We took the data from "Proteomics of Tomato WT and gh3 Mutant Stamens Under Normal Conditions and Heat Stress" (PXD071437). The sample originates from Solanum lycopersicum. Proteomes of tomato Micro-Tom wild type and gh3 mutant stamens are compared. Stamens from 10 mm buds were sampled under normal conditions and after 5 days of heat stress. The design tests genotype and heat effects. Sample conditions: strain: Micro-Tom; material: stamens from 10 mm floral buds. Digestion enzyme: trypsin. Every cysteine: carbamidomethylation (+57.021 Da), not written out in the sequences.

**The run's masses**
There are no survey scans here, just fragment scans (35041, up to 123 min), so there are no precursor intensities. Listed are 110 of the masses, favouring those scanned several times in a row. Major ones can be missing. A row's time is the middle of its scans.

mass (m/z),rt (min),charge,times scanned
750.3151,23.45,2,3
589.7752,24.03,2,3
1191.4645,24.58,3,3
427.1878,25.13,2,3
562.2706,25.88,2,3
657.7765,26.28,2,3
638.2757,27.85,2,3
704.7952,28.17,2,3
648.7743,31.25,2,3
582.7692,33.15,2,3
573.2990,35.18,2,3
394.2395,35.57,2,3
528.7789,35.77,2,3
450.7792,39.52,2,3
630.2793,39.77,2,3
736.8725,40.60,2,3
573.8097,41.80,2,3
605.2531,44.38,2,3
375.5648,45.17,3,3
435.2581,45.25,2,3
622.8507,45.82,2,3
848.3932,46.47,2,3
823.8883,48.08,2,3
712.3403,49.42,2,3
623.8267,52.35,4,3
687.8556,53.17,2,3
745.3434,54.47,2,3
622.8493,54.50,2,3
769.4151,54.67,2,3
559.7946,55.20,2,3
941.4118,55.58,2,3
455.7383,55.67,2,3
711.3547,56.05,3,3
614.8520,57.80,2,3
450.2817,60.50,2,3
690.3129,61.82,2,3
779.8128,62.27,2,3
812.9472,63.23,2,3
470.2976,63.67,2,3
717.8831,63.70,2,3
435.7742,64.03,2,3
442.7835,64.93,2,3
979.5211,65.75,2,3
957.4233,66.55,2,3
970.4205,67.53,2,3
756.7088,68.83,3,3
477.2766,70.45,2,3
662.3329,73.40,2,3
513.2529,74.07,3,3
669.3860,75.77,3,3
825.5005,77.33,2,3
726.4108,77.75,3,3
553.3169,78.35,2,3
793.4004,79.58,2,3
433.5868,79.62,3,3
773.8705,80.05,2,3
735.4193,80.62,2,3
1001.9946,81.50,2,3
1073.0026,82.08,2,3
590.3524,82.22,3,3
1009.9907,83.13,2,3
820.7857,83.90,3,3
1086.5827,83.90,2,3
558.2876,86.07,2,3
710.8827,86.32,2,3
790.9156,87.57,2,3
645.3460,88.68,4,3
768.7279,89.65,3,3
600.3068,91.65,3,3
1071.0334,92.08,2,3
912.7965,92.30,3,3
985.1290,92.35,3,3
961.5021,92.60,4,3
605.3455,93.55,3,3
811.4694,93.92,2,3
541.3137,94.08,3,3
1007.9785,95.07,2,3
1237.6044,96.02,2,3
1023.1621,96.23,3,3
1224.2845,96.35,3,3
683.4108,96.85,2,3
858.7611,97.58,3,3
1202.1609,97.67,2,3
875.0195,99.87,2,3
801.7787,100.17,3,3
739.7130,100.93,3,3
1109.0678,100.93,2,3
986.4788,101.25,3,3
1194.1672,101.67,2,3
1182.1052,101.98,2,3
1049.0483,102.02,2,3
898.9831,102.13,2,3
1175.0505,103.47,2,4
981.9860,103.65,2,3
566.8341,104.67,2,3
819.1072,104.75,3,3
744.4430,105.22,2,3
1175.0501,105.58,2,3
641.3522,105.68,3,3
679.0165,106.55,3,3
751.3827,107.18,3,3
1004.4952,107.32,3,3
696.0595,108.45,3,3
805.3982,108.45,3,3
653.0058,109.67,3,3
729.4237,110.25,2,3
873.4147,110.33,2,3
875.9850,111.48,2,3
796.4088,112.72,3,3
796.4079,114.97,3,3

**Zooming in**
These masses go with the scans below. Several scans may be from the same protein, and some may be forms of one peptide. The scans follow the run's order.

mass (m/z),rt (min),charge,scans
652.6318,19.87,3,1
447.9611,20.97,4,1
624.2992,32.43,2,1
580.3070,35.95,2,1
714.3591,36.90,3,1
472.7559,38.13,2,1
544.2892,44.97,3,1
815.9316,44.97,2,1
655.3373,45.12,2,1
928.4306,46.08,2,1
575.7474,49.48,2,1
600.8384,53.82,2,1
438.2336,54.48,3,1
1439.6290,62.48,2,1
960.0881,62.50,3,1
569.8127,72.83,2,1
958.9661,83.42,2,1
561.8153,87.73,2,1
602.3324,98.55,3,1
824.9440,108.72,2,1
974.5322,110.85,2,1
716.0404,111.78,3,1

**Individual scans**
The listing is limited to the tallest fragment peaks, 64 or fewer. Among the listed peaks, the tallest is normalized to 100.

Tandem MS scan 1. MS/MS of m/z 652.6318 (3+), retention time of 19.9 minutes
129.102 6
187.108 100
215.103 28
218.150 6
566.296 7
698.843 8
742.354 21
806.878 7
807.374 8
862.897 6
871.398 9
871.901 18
Proposed sequence: DVEESSDENEKKGQYAK (90%)
Protein: Endoplasmin homolog (LOC101265819, A0A3Q7GBI5)
Peak assignments: y1-H2O 129.10, a2 187.11, b2 215.10, y2 218.15, y5 566.30, y12^2 698.84, y13^2 742.35, y14^2 806.88, y14^2 13C 807.37, y15^2 871.40, y15^2 13C 871.90

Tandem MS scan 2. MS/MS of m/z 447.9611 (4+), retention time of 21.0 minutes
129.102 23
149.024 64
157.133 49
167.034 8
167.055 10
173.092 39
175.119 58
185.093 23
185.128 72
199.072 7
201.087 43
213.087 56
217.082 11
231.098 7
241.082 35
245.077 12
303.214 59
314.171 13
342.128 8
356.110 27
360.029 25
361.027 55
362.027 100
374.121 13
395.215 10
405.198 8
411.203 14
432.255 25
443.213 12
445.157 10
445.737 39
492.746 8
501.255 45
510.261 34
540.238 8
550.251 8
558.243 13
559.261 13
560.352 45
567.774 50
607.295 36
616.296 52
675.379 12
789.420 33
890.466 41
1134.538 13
Proposed sequence: LAEEDPDETNDKEKR (99%)
Protein: Endoplasmin homolog (LOC101265819, A0A3Q7GBI5)
Peak assignments: a2 157.13, internal AE-CO 173.09, y1 175.12, internal DP-CO 185.09, b2 185.13, internal AE 201.09, internal DP 213.09, internal ED-CO 217.08, internal ET 231.10, internal ED 245.08, y2 303.21, b3 314.17, internal EDP 342.13, internal EED-H2O 356.11, internal EED 374.12, y6^2 395.22, y10^3 411.20, y3 432.26, b4 443.21, internal AEED 445.16, y7^2 445.74, y8-H2O^2 501.26, y8^2 510.26, b5-H2O 540.24, b5 558.24, y4 560.35, y9^2 567.77, y10-H2O^2 607.30, y10^2 616.30, y5 675.38, y6 789.42, y7 890.47, y9 1134.54

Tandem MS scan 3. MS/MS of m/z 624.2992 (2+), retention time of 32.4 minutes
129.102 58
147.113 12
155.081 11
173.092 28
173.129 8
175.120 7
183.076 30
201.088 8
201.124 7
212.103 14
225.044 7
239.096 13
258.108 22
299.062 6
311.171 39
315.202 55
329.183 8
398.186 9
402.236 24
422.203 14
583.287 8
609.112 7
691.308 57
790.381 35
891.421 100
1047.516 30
Proposed sequence: EAGVTVCESPAK (99%)
Protein: Succinate--CoA ligase [ADP-forming] subunit alpha-1, mitochondrial (SCOA, Q8GTQ9) (or a close relative)
Peak assignments: y1-H2O 129.10, y1 147.11, a2 173.09, b2-H2O 183.08, b2 201.09, y2-NH3 201.12, b3 258.11, y3 315.20, internal AGVT 329.18, y4 402.24, y6 691.31, y7 790.38, y8 891.42, y10 1047.52

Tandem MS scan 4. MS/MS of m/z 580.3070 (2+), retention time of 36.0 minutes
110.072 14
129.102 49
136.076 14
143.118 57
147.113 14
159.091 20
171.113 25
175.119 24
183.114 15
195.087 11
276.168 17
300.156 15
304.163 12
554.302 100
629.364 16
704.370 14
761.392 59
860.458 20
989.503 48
Proposed sequence: AVEVGNSNLTR (99%)
Protein: Uncharacterized protein (LOC101267106, A0A3Q7FZB4)
Peak assignments: a2 143.12, b2 171.11, y1 175.12, y2 276.17, b3 300.16, y6 704.37, y7 761.39, y8 860.46, y9 989.50

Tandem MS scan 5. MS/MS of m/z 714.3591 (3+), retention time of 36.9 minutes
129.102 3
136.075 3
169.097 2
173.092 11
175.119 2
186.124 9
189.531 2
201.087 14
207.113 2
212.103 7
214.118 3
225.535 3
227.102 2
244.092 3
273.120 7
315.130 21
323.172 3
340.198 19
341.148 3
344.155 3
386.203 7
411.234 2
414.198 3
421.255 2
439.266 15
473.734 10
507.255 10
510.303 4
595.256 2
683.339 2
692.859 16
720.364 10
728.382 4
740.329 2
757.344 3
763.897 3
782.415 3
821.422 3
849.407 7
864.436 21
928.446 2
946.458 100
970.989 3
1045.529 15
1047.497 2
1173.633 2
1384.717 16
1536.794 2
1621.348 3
Proposed sequence: AENVSNAAPNKVPENVSSSAR (99%)
Protein: Uncharacterized protein (LOC101267106, A0A3Q7FZB4)
Peak assignments: internal AP 169.10, a2 173.09, y1 175.12, internal NV-CO 186.12, b2 201.09, internal PN 212.10, internal NV 214.12, internal PE 227.10, internal EN 244.09, internal SNA 273.12, b3 315.13, internal PNK 340.20, internal PEN 341.15, internal SNAA 344.16, a4 386.20, internal APNK 411.23, b4 414.20, internal PNKV 439.27, y9^2 473.73, y5 507.26, y13^2 692.86, y7 720.36, y14^2 728.38, b8-NH3 740.33, b8 757.34, y15^2 763.90, y8 849.41, y17^2 864.44, y9-H2O 928.45, y9 946.46, y19^2 970.99, y10 1045.53, y11 1173.63, y13 1384.72

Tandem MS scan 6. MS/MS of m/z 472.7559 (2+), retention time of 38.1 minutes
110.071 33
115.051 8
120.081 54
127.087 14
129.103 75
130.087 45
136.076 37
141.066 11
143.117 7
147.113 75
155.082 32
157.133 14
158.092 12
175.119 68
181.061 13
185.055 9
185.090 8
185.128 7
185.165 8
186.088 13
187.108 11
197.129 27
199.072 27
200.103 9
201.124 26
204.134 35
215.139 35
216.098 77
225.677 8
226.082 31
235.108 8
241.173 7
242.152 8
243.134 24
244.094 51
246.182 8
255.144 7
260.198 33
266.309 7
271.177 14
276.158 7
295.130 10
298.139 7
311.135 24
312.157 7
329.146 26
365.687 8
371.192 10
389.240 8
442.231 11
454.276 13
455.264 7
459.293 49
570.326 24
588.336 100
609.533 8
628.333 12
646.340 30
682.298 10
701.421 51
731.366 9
Proposed sequence: NEIEAQLK (99%)
Protein: Uncharacterized protein (LOC101267106, A0A3Q7FZB4)
Peak assignments: y1-H2O 129.10, y1-NH3 130.09, y1 147.11, a2 216.10, b2-H2O 226.08, b2 244.09, y2 260.20, internal EAQ-H2O 311.14, internal EAQ 329.15, internal IEAQ 442.23, y4 459.29, y5-H2O 570.33, y5 588.34, y6 701.42

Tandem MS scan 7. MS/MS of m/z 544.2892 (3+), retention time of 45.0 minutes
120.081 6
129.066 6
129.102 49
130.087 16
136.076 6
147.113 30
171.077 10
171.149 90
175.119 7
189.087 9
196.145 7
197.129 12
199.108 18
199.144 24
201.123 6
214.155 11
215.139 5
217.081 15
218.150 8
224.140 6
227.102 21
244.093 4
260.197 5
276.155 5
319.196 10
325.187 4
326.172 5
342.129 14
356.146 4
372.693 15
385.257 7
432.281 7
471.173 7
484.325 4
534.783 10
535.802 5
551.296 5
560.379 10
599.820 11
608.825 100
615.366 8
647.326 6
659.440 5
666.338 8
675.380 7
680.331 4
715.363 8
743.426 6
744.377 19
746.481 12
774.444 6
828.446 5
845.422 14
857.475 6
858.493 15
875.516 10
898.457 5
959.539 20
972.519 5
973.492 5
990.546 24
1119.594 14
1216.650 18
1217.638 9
Proposed sequence: VVTDPEDESVKLTAK (99%)
Protein: Endoplasmin homolog (LOC101265819, A0A3Q7GBI5)
Peak assignments: y1-H2O 129.10, y1-NH3 130.09, y1 147.11, a2 171.15, internal TD-CO 189.09, internal LT-H2O 197.13, internal PE-CO 199.11, b2 199.14, y2-NH3 201.12, internal LT 215.14, internal TD 217.08, y2 218.15, internal PE 227.10, y3 319.20, internal DPE 342.13, y4 432.28, internal PEDE 471.17, y10-H2O^2 551.30, y5 560.38, y11-H2O^2 599.82, y11^2 608.83, y6 659.44, y12^2 666.34, y7 746.48, y8-NH3 858.49, y8 875.52, y9-H2O 972.52, y9 990.55, y10 1119.59, y11 1216.65

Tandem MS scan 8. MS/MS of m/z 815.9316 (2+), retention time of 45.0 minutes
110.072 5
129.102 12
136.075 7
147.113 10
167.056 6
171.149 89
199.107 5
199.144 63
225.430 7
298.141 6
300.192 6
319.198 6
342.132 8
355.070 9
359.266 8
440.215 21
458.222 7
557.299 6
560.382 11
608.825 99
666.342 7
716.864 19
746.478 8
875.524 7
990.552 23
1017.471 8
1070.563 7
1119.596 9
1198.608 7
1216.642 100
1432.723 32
The same neutral mass as scan 7, in a different charge state and at about the same time. Recurring here: scan 7's y5, y7, y8, y9, y10, y11, y11^2 and y12^2.
Proposed sequence: VVTDPEDESVKLTAK (99%)
Protein: Endoplasmin homolog (LOC101265819, A0A3Q7GBI5)
Peak assignments: y1-H2O 129.10, y1 147.11, a2 171.15, b2 199.14, b3 300.19, y3 319.20, internal DPE 342.13, y5 560.38, y11^2 608.83, y12^2 666.34, y13^2 716.86, y7 746.48, y8 875.52, y9 990.55, y10 1119.60, y11 1216.64, y13 1432.72

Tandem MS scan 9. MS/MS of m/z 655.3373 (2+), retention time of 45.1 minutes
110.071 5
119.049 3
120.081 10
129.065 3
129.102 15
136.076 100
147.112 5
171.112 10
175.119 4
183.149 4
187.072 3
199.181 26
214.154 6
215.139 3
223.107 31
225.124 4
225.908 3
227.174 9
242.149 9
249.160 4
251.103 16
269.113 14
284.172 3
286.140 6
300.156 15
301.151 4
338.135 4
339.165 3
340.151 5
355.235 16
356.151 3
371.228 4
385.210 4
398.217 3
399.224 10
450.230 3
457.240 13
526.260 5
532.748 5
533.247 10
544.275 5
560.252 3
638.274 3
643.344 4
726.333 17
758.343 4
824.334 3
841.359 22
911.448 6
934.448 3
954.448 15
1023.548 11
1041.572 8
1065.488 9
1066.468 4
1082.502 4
Proposed sequence: IGEVVKGDGVSYS (85%) / other (15%)
Protein: phosphoribosylformylglycinamidine cyclo-ligase (LOC101246417, A0A3Q7G5K0)
Peak assignments: immonium Y 136.08, b2 171.11, y2-H2O 251.10, y2 269.11, internal GEV 286.14, b3 300.16, internal KGD 301.15, y3-H2O 338.14, y3 356.15, a4 371.23, internal GEVV 385.21, b4 399.22, y9 911.45, b11-H2O 1023.55
Another precursor seems to contribute: LLQIDAPCNHK (2+), giving y1 147.11, b2 227.17, y2 284.17, b3 355.24, y3 398.22, y6 726.33, y7 841.36, y8 954.45, y9 1082.50

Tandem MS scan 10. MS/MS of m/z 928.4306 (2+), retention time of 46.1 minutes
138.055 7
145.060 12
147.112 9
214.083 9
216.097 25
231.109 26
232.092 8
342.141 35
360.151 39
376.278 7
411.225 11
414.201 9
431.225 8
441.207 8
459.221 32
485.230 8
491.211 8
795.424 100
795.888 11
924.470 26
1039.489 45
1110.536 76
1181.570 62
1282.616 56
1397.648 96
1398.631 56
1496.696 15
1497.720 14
Proposed sequence: SGSQVDTAADEPSSLTYK (99%)
Protein: phosphoribosylformylglycinamidine cyclo-ligase (LOC101246417, A0A3Q7G5K0)
Peak assignments: b2 145.06, y1 147.11, b3-H2O 214.08, internal SQ 216.10, b3 232.09, b4-H2O 342.14, b4 360.15, y3 411.23, a5 431.23, b5-H2O 441.21, b5 459.22, y7 795.42, y8 924.47, y9 1039.49, y10 1110.54, y11 1181.57, y12 1282.62, y13 1397.65, y14 1496.70

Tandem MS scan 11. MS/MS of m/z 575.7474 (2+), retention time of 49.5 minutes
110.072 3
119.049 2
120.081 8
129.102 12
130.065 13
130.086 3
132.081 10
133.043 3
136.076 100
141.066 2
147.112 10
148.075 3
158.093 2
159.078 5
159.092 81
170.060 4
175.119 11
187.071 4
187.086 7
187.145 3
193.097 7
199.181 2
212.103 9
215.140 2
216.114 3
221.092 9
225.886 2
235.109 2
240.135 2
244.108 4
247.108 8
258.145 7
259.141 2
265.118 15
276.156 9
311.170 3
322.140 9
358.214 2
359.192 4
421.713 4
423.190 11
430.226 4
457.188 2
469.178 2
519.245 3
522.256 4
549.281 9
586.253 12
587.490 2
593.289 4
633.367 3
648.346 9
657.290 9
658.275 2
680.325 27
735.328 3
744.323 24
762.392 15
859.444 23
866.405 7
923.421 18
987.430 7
Proposed sequence: YGWSAYM(ox)EK (99%)
Protein: Endoplasmin homolog (LOC101265819, A0A3Q7GBI5)
Peak assignments: y1-H2O 129.10, y1-NH3 130.09, immonium Y 136.08, y1 147.11, immonium W 159.09, a2 193.10, internal GW-CO 216.11, b2 221.09, internal AY 235.11, internal GW 244.11, y2-H2O 258.15, y2 276.16, internal SAY 322.14, y3-CH4SO 359.19, y3 423.19, y7-NH3^2 457.19, internal SAYM(ox) 469.18, y4-CH4SO 522.26, y4 586.25, y5-CH4SO 593.29, y5 657.29, y6-CH4SO 680.33, y6 744.32, y7-CH4SO 866.41, y8-CH4SO 923.42, y8 987.43

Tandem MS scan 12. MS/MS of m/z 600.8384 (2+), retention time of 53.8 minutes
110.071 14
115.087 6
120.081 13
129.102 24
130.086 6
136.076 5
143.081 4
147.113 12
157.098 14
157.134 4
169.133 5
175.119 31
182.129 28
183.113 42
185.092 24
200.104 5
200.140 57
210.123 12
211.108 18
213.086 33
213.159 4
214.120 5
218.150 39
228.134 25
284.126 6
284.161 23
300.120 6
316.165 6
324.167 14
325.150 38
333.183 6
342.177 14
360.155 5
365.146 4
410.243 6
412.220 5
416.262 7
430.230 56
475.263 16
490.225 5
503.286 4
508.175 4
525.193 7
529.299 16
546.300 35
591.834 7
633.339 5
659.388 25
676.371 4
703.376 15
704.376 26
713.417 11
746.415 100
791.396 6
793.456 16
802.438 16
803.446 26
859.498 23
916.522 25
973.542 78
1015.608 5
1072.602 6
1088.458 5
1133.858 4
Proposed sequence: QVNISLAAASAR (99%)
Protein: Uncharacterized protein (LOC101267106, A0A3Q7FZB4)
Peak assignments: internal AA-CO 115.09, internal AA 143.08, y1 175.12, a2 200.14, b2-H2O 210.12, b2-NH3 211.11, internal VN 214.12, b2 228.13, y3-NH3 316.17, b3-H2O 324.17, b3-NH3 325.15, b3 342.18, y5 475.26, y6 546.30, parent-H2O^2 591.83, y7 659.39, y8 746.42, y9 859.50, y10 973.54, y11 1072.60

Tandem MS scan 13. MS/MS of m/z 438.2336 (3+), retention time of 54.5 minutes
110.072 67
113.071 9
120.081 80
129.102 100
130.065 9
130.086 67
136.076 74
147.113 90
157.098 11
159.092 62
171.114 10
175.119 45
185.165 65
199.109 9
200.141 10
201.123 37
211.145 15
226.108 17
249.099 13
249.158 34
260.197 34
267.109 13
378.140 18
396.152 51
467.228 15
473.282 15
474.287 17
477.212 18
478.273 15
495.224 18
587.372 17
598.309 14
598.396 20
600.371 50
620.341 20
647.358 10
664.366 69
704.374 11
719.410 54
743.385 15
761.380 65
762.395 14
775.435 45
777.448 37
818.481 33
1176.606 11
Proposed sequence: VEEHVVSSWIK (99%)
Protein: Uncharacterized protein (LOC101267106, A0A3Q7FZB4)
Peak assignments: immonium H 110.07, y1-H2O 129.10, y1-NH3 130.09, y1 147.11, immonium W 159.09, a2 201.12, y2 260.20, internal EEH-H2O 378.14, internal EEH 396.15, a4 467.23, b4-H2O 477.21, y8^2 478.27, b4 495.22, y10-H2O^2 598.31, y5 620.34, y6 719.41, y7 818.48

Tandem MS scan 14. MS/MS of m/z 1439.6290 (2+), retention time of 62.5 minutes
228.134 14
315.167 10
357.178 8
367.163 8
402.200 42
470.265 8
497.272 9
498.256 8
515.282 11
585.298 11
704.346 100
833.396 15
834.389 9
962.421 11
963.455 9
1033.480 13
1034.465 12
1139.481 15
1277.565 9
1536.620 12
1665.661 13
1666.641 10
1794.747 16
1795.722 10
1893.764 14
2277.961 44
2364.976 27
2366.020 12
Proposed sequence: SSLNISPDATVEEEEDEAEEPETETK (60%) / other (40%)
Protein: Endoplasmin homolog (LOC101265819, A0A3Q7GBI5), if the peptide is right
Peak assignments: internal LN 228.13, internal SLN 315.17, b4 402.20, b5-H2O 497.27, b5-NH3 498.26, b5 515.28, b6-NH3 585.30, y6 704.35, y7 833.40, y8 962.42, y9 1033.48

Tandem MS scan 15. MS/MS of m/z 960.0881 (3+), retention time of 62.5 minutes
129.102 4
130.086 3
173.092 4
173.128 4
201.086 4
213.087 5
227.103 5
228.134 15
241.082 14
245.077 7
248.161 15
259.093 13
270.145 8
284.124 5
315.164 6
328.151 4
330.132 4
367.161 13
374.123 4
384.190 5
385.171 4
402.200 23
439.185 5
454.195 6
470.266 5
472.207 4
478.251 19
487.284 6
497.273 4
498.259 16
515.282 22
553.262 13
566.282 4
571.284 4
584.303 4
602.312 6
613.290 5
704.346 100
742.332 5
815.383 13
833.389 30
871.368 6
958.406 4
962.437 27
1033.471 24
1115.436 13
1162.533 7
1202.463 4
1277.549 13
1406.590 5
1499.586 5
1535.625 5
Proposed sequence: SSLNISPDATVEEEEDEAEEPETETK (99%)
Protein: Endoplasmin homolog (LOC101265819, A0A3Q7GBI5)
Peak assignments: y1-H2O 129.10, y1-NH3 130.09, internal AT 173.09, internal EA 201.09, internal PD 213.09, internal EP 227.10, internal LN 228.13, internal EE-H2O 241.08, internal ED 245.08, y2 248.16, internal EE 259.09, b3-H2O 270.15, internal PDA 284.12, internal SLN 315.16, internal PET 328.15, internal EAE 330.13, internal EED 374.12, b4-H2O 384.19, b4-NH3 385.17, b4 402.20, y4 478.25, b5-H2O 497.27, b5-NH3 498.26, b5 515.28, b6-H2O 584.30, b6 602.31, y6 704.35, y7-H2O 815.38, y7 833.39, y8 962.44, y9 1033.47, y11 1277.55, y12 1406.59, y13 1535.63

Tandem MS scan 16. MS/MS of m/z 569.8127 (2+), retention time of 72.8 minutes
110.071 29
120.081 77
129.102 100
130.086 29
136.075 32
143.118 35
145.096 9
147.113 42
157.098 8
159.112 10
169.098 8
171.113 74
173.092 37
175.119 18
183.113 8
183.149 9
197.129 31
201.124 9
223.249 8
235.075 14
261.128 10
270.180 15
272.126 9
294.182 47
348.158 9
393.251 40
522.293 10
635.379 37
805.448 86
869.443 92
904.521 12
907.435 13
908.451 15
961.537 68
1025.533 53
Proposed sequence: IGVSM(ox)LEVFK (99%)
Protein: Succinate--CoA ligase [ADP-forming] subunit alpha-1, mitochondrial (SCOA, Q8GTQ9)
Peak assignments: immonium F 120.08, y1-H2O 129.10, y1-NH3 130.09, a2 143.12, y1 147.11, internal GV 157.10, b2 171.11, internal SM(ox) 235.08, internal M(ox)L 261.13, b3 270.18, y2 294.18, internal SM(ox)L 348.16, y3 393.25, y4 522.29, y5 635.38, y7-CH4SO 805.45, y7 869.44, y9-CH4SO 961.54, y9 1025.53

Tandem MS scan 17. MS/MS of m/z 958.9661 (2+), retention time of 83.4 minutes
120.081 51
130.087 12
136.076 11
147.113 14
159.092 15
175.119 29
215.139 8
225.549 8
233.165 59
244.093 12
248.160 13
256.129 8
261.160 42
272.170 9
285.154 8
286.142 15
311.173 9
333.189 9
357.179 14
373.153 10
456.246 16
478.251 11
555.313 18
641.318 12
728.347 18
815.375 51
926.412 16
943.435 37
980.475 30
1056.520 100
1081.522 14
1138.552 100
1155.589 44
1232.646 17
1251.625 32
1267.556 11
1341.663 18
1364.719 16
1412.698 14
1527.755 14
Proposed sequence: FLEDAWVLQSSYTETK (99%)
Protein: Uncharacterized protein (LOC101267106, A0A3Q7FZB4)
Peak assignments: immonium F 120.08, y1-NH3 130.09, immonium Y 136.08, y1 147.11, immonium W 159.09, a2 233.17, y2 248.16, b2 261.16, internal DAW 373.15, y4 478.25, y5 641.32, y6 728.35, y7 815.38, y8-NH3 926.41, y8 943.44, y9 1056.52, y10-NH3 1138.55, y10 1155.59, y11 1341.66, y12 1412.70

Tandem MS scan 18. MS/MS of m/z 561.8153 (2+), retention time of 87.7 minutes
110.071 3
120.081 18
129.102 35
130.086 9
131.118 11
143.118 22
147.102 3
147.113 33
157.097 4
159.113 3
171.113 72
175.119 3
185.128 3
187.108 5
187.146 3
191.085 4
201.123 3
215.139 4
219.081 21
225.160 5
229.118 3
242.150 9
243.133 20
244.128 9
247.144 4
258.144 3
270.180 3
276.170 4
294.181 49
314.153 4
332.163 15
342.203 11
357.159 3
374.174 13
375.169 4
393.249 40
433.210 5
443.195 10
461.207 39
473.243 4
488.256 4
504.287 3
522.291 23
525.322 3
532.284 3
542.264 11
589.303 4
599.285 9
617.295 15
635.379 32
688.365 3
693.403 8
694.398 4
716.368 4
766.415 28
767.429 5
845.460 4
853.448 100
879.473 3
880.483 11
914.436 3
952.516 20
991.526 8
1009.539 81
Compared with scan 16, the neutral mass is about 15.99 Da lighter. Recurring here: scan 16's b2, b3, y1, y2, y3, y4 and y5. Moved by the same mass: that scan's y7 to 853.45, y9 to 1009.54.
Proposed sequence: IGVSMLEVFK (99%)
Protein: Succinate--CoA ligase [ADP-forming] subunit alpha-1, mitochondrial (SCOA, Q8GTQ9)
Peak assignments: immonium F 120.08, y1-H2O 129.10, y1-NH3 130.09, a2 143.12, y1 147.11, internal GV 157.10, internal VS-CO 159.11, b2 171.11, internal VS 187.11, internal SM-CO 191.09, internal EV-CO 201.12, internal LE-CO 215.14, internal SM 219.08, internal EV 229.12, internal LE 243.13, internal GVS 244.13, internal VF 247.14, b3 270.18, y2-H2O 276.17, y2 294.18, internal SML-H2O 314.15, internal SML 332.16, internal LEV 342.20, internal MLE 374.17, internal GVSM 375.17, y3 393.25, internal SMLE 461.21, internal MLEV 473.24, b5 488.26, y4-H2O 504.29, y4 522.29, y5 635.38, y6 766.42, y7 853.45, y8 952.52, y9-H2O 991.53, y9 1009.54

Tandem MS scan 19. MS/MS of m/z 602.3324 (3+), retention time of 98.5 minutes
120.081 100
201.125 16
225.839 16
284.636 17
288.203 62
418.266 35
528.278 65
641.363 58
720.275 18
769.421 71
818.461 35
Proposed sequence: REELLQFAESAITGLK (90%)
Protein: Uncharacterized protein (LOC101267106, A0A3Q7FZB4)
Peak assignments: immonium F 120.08, y4-NH3^2 201.13, y4 418.27, b4 528.28, b5 641.36, b6 769.42, y8 818.46

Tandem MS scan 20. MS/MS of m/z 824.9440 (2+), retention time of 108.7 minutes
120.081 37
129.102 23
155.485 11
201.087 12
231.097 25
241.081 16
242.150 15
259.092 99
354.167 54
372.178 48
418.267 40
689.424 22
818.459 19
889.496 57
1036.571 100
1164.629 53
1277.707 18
Relative to scan 19, this peptide measures about 156.10 Da lighter. Recurring here: scan 19's y4 and y8. Moved by the same mass: scan 19's b4 to 372.18 (b3 here).
Proposed sequence: EELLQFAESAITGLK (99%)
Protein: Uncharacterized protein (LOC101267106, A0A3Q7FZB4)
Peak assignments: immonium F 120.08, y1-H2O 129.10, internal AE 201.09, a2 231.10, b2-H2O 241.08, internal LQ 242.15, b2 259.09, b3-H2O 354.17, b3 372.18, y4 418.27, y7 689.42, y8 818.46, y9 889.50, y10 1036.57, y11 1164.63, y12 1277.71

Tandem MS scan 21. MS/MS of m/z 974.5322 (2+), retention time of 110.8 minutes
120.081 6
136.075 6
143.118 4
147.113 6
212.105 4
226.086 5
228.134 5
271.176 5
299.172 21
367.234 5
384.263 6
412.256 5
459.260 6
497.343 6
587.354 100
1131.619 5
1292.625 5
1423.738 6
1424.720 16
Proposed sequence: GLGALIYEGSWTIPPVFK (90%)
Protein: phosphoribosylformylglycinamidine cyclo-ligase (LOC101246417, A0A3Q7G5K0)
Peak assignments: immonium F 120.08, immonium Y 136.08, a2 143.12, y1 147.11, b3 228.13, a4 271.18, b4 299.17, a5 384.26, b5 412.26, y5 587.35, y10 1131.62, y12 1423.74

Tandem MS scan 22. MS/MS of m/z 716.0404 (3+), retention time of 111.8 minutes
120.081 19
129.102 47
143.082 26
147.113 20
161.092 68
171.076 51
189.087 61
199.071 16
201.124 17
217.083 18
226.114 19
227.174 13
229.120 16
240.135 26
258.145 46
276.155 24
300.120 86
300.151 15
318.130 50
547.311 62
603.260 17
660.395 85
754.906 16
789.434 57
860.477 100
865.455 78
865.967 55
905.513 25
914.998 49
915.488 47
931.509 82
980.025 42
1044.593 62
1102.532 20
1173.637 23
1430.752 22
Proposed sequence: TSEVGEIEKELAAEISALEK (99%)
Protein: Uncharacterized protein (LOC101267106, A0A3Q7FZB4)
Peak assignments: y1-H2O 129.10, internal AA 143.08, y1 147.11, a2 161.09, b2-H2O 171.08, b2 189.09, internal SE-H2O 199.07, internal IS 201.12, internal SE 217.08, internal EV 229.12, y2-H2O 258.15, y2 276.16, b3-H2O 300.12, b3 318.13, y5 547.31, b6 603.26, y6 660.40, y7 789.43, y8 860.48, y17^2 915.00, y9 931.51, y10 1044.59, b10 1102.53, y11 1173.64

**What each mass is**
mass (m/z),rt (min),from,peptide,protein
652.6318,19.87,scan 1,DVEESSDENEKKGQYAK,Endoplasmin homolog (A0A3Q7GBI5)
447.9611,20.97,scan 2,LAEEDPDETNDKEKR,Endoplasmin homolog (A0A3Q7GBI5)
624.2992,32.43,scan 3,EAGVTVCESPAK,SCOA (or a close relative)
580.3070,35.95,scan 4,AVEVGNSNLTR,Uncharacterized protein (A0A3Q7FZB4)
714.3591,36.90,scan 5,AENVSNAAPNKVPENVSSSAR,Uncharacterized protein (A0A3Q7FZB4)
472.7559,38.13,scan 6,NEIEAQLK,Uncharacterized protein (A0A3Q7FZB4)
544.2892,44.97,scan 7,VVTDPEDESVKLTAK,Endoplasmin homolog (A0A3Q7GBI5)
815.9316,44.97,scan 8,VVTDPEDESVKLTAK,Endoplasmin homolog (A0A3Q7GBI5)
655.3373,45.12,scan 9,IGEVVKGDGVSYS,phosphoribosylformylglycinamidine cyclo-ligase (A0A3Q7G5K0)
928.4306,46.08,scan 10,SGSQVDTAADEPSSLTYK,phosphoribosylformylglycinamidine cyclo-ligase (A0A3Q7G5K0)
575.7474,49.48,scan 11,YGWSAYM(ox)EK,Endoplasmin homolog (A0A3Q7GBI5)
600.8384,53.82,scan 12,QVNISLAAASAR,Uncharacterized protein (A0A3Q7FZB4)
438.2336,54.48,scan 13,VEEHVVSSWIK,Uncharacterized protein (A0A3Q7FZB4)
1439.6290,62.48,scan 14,SSLNISPDATVEEEEDEAEEPETETK (uncertain),"Endoplasmin homolog (A0A3Q7GBI5), if the peptide is right"
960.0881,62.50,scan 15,SSLNISPDATVEEEEDEAEEPETETK,Endoplasmin homolog (A0A3Q7GBI5)
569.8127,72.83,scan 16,IGVSM(ox)LEVFK,SCOA
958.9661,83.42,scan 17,FLEDAWVLQSSYTETK,Uncharacterized protein (A0A3Q7FZB4)
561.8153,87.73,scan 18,IGVSMLEVFK,SCOA
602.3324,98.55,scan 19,REELLQFAESAITGLK,Uncharacterized protein (A0A3Q7FZB4)
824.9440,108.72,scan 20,EELLQFAESAITGLK,Uncharacterized protein (A0A3Q7FZB4)
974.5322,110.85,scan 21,GLGALIYEGSWTIPPVFK,phosphoribosylformylglycinamidine cyclo-ligase (A0A3Q7G5K0)
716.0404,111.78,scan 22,TSEVGEIEKELAAEISALEK,Uncharacterized protein (A0A3Q7FZB4)

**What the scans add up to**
- Scans 1, 2, 7, 8, 11 and 15: 5 peptides of Endoplasmin homolog (LOC101265819, A0A3Q7GBI5). These scans cover residues 486-517, 681-689, 727-741 and 771-796 of its 812 residues. Scan 14 may belong here too.
- Scans 3, 16 and 18: 2 peptides of Succinate--CoA ligase [ADP-forming] subunit alpha-1, mitochondrial (SCOA, Q8GTQ9). These scans cover residues 306-327 of its 332 residues. 1 of the peptides could also come from a close relative.
- Scans 4, 5, 6, 12, 13, 17, 19, 20 and 22: 9 peptides of Uncharacterized protein (LOC101267106, A0A3Q7FZB4). These scans cover residues 11-21, 200-215, 336-355, 358-377, 415-441 and 624-644 of its 715 residues.
- Scans 9, 10 and 21: 3 peptides of phosphoribosylformylglycinamidine cyclo-ligase (LOC101246417, A0A3Q7G5K0). These scans cover residues 68-85, 327-344 and 392-404 of its 404 residues.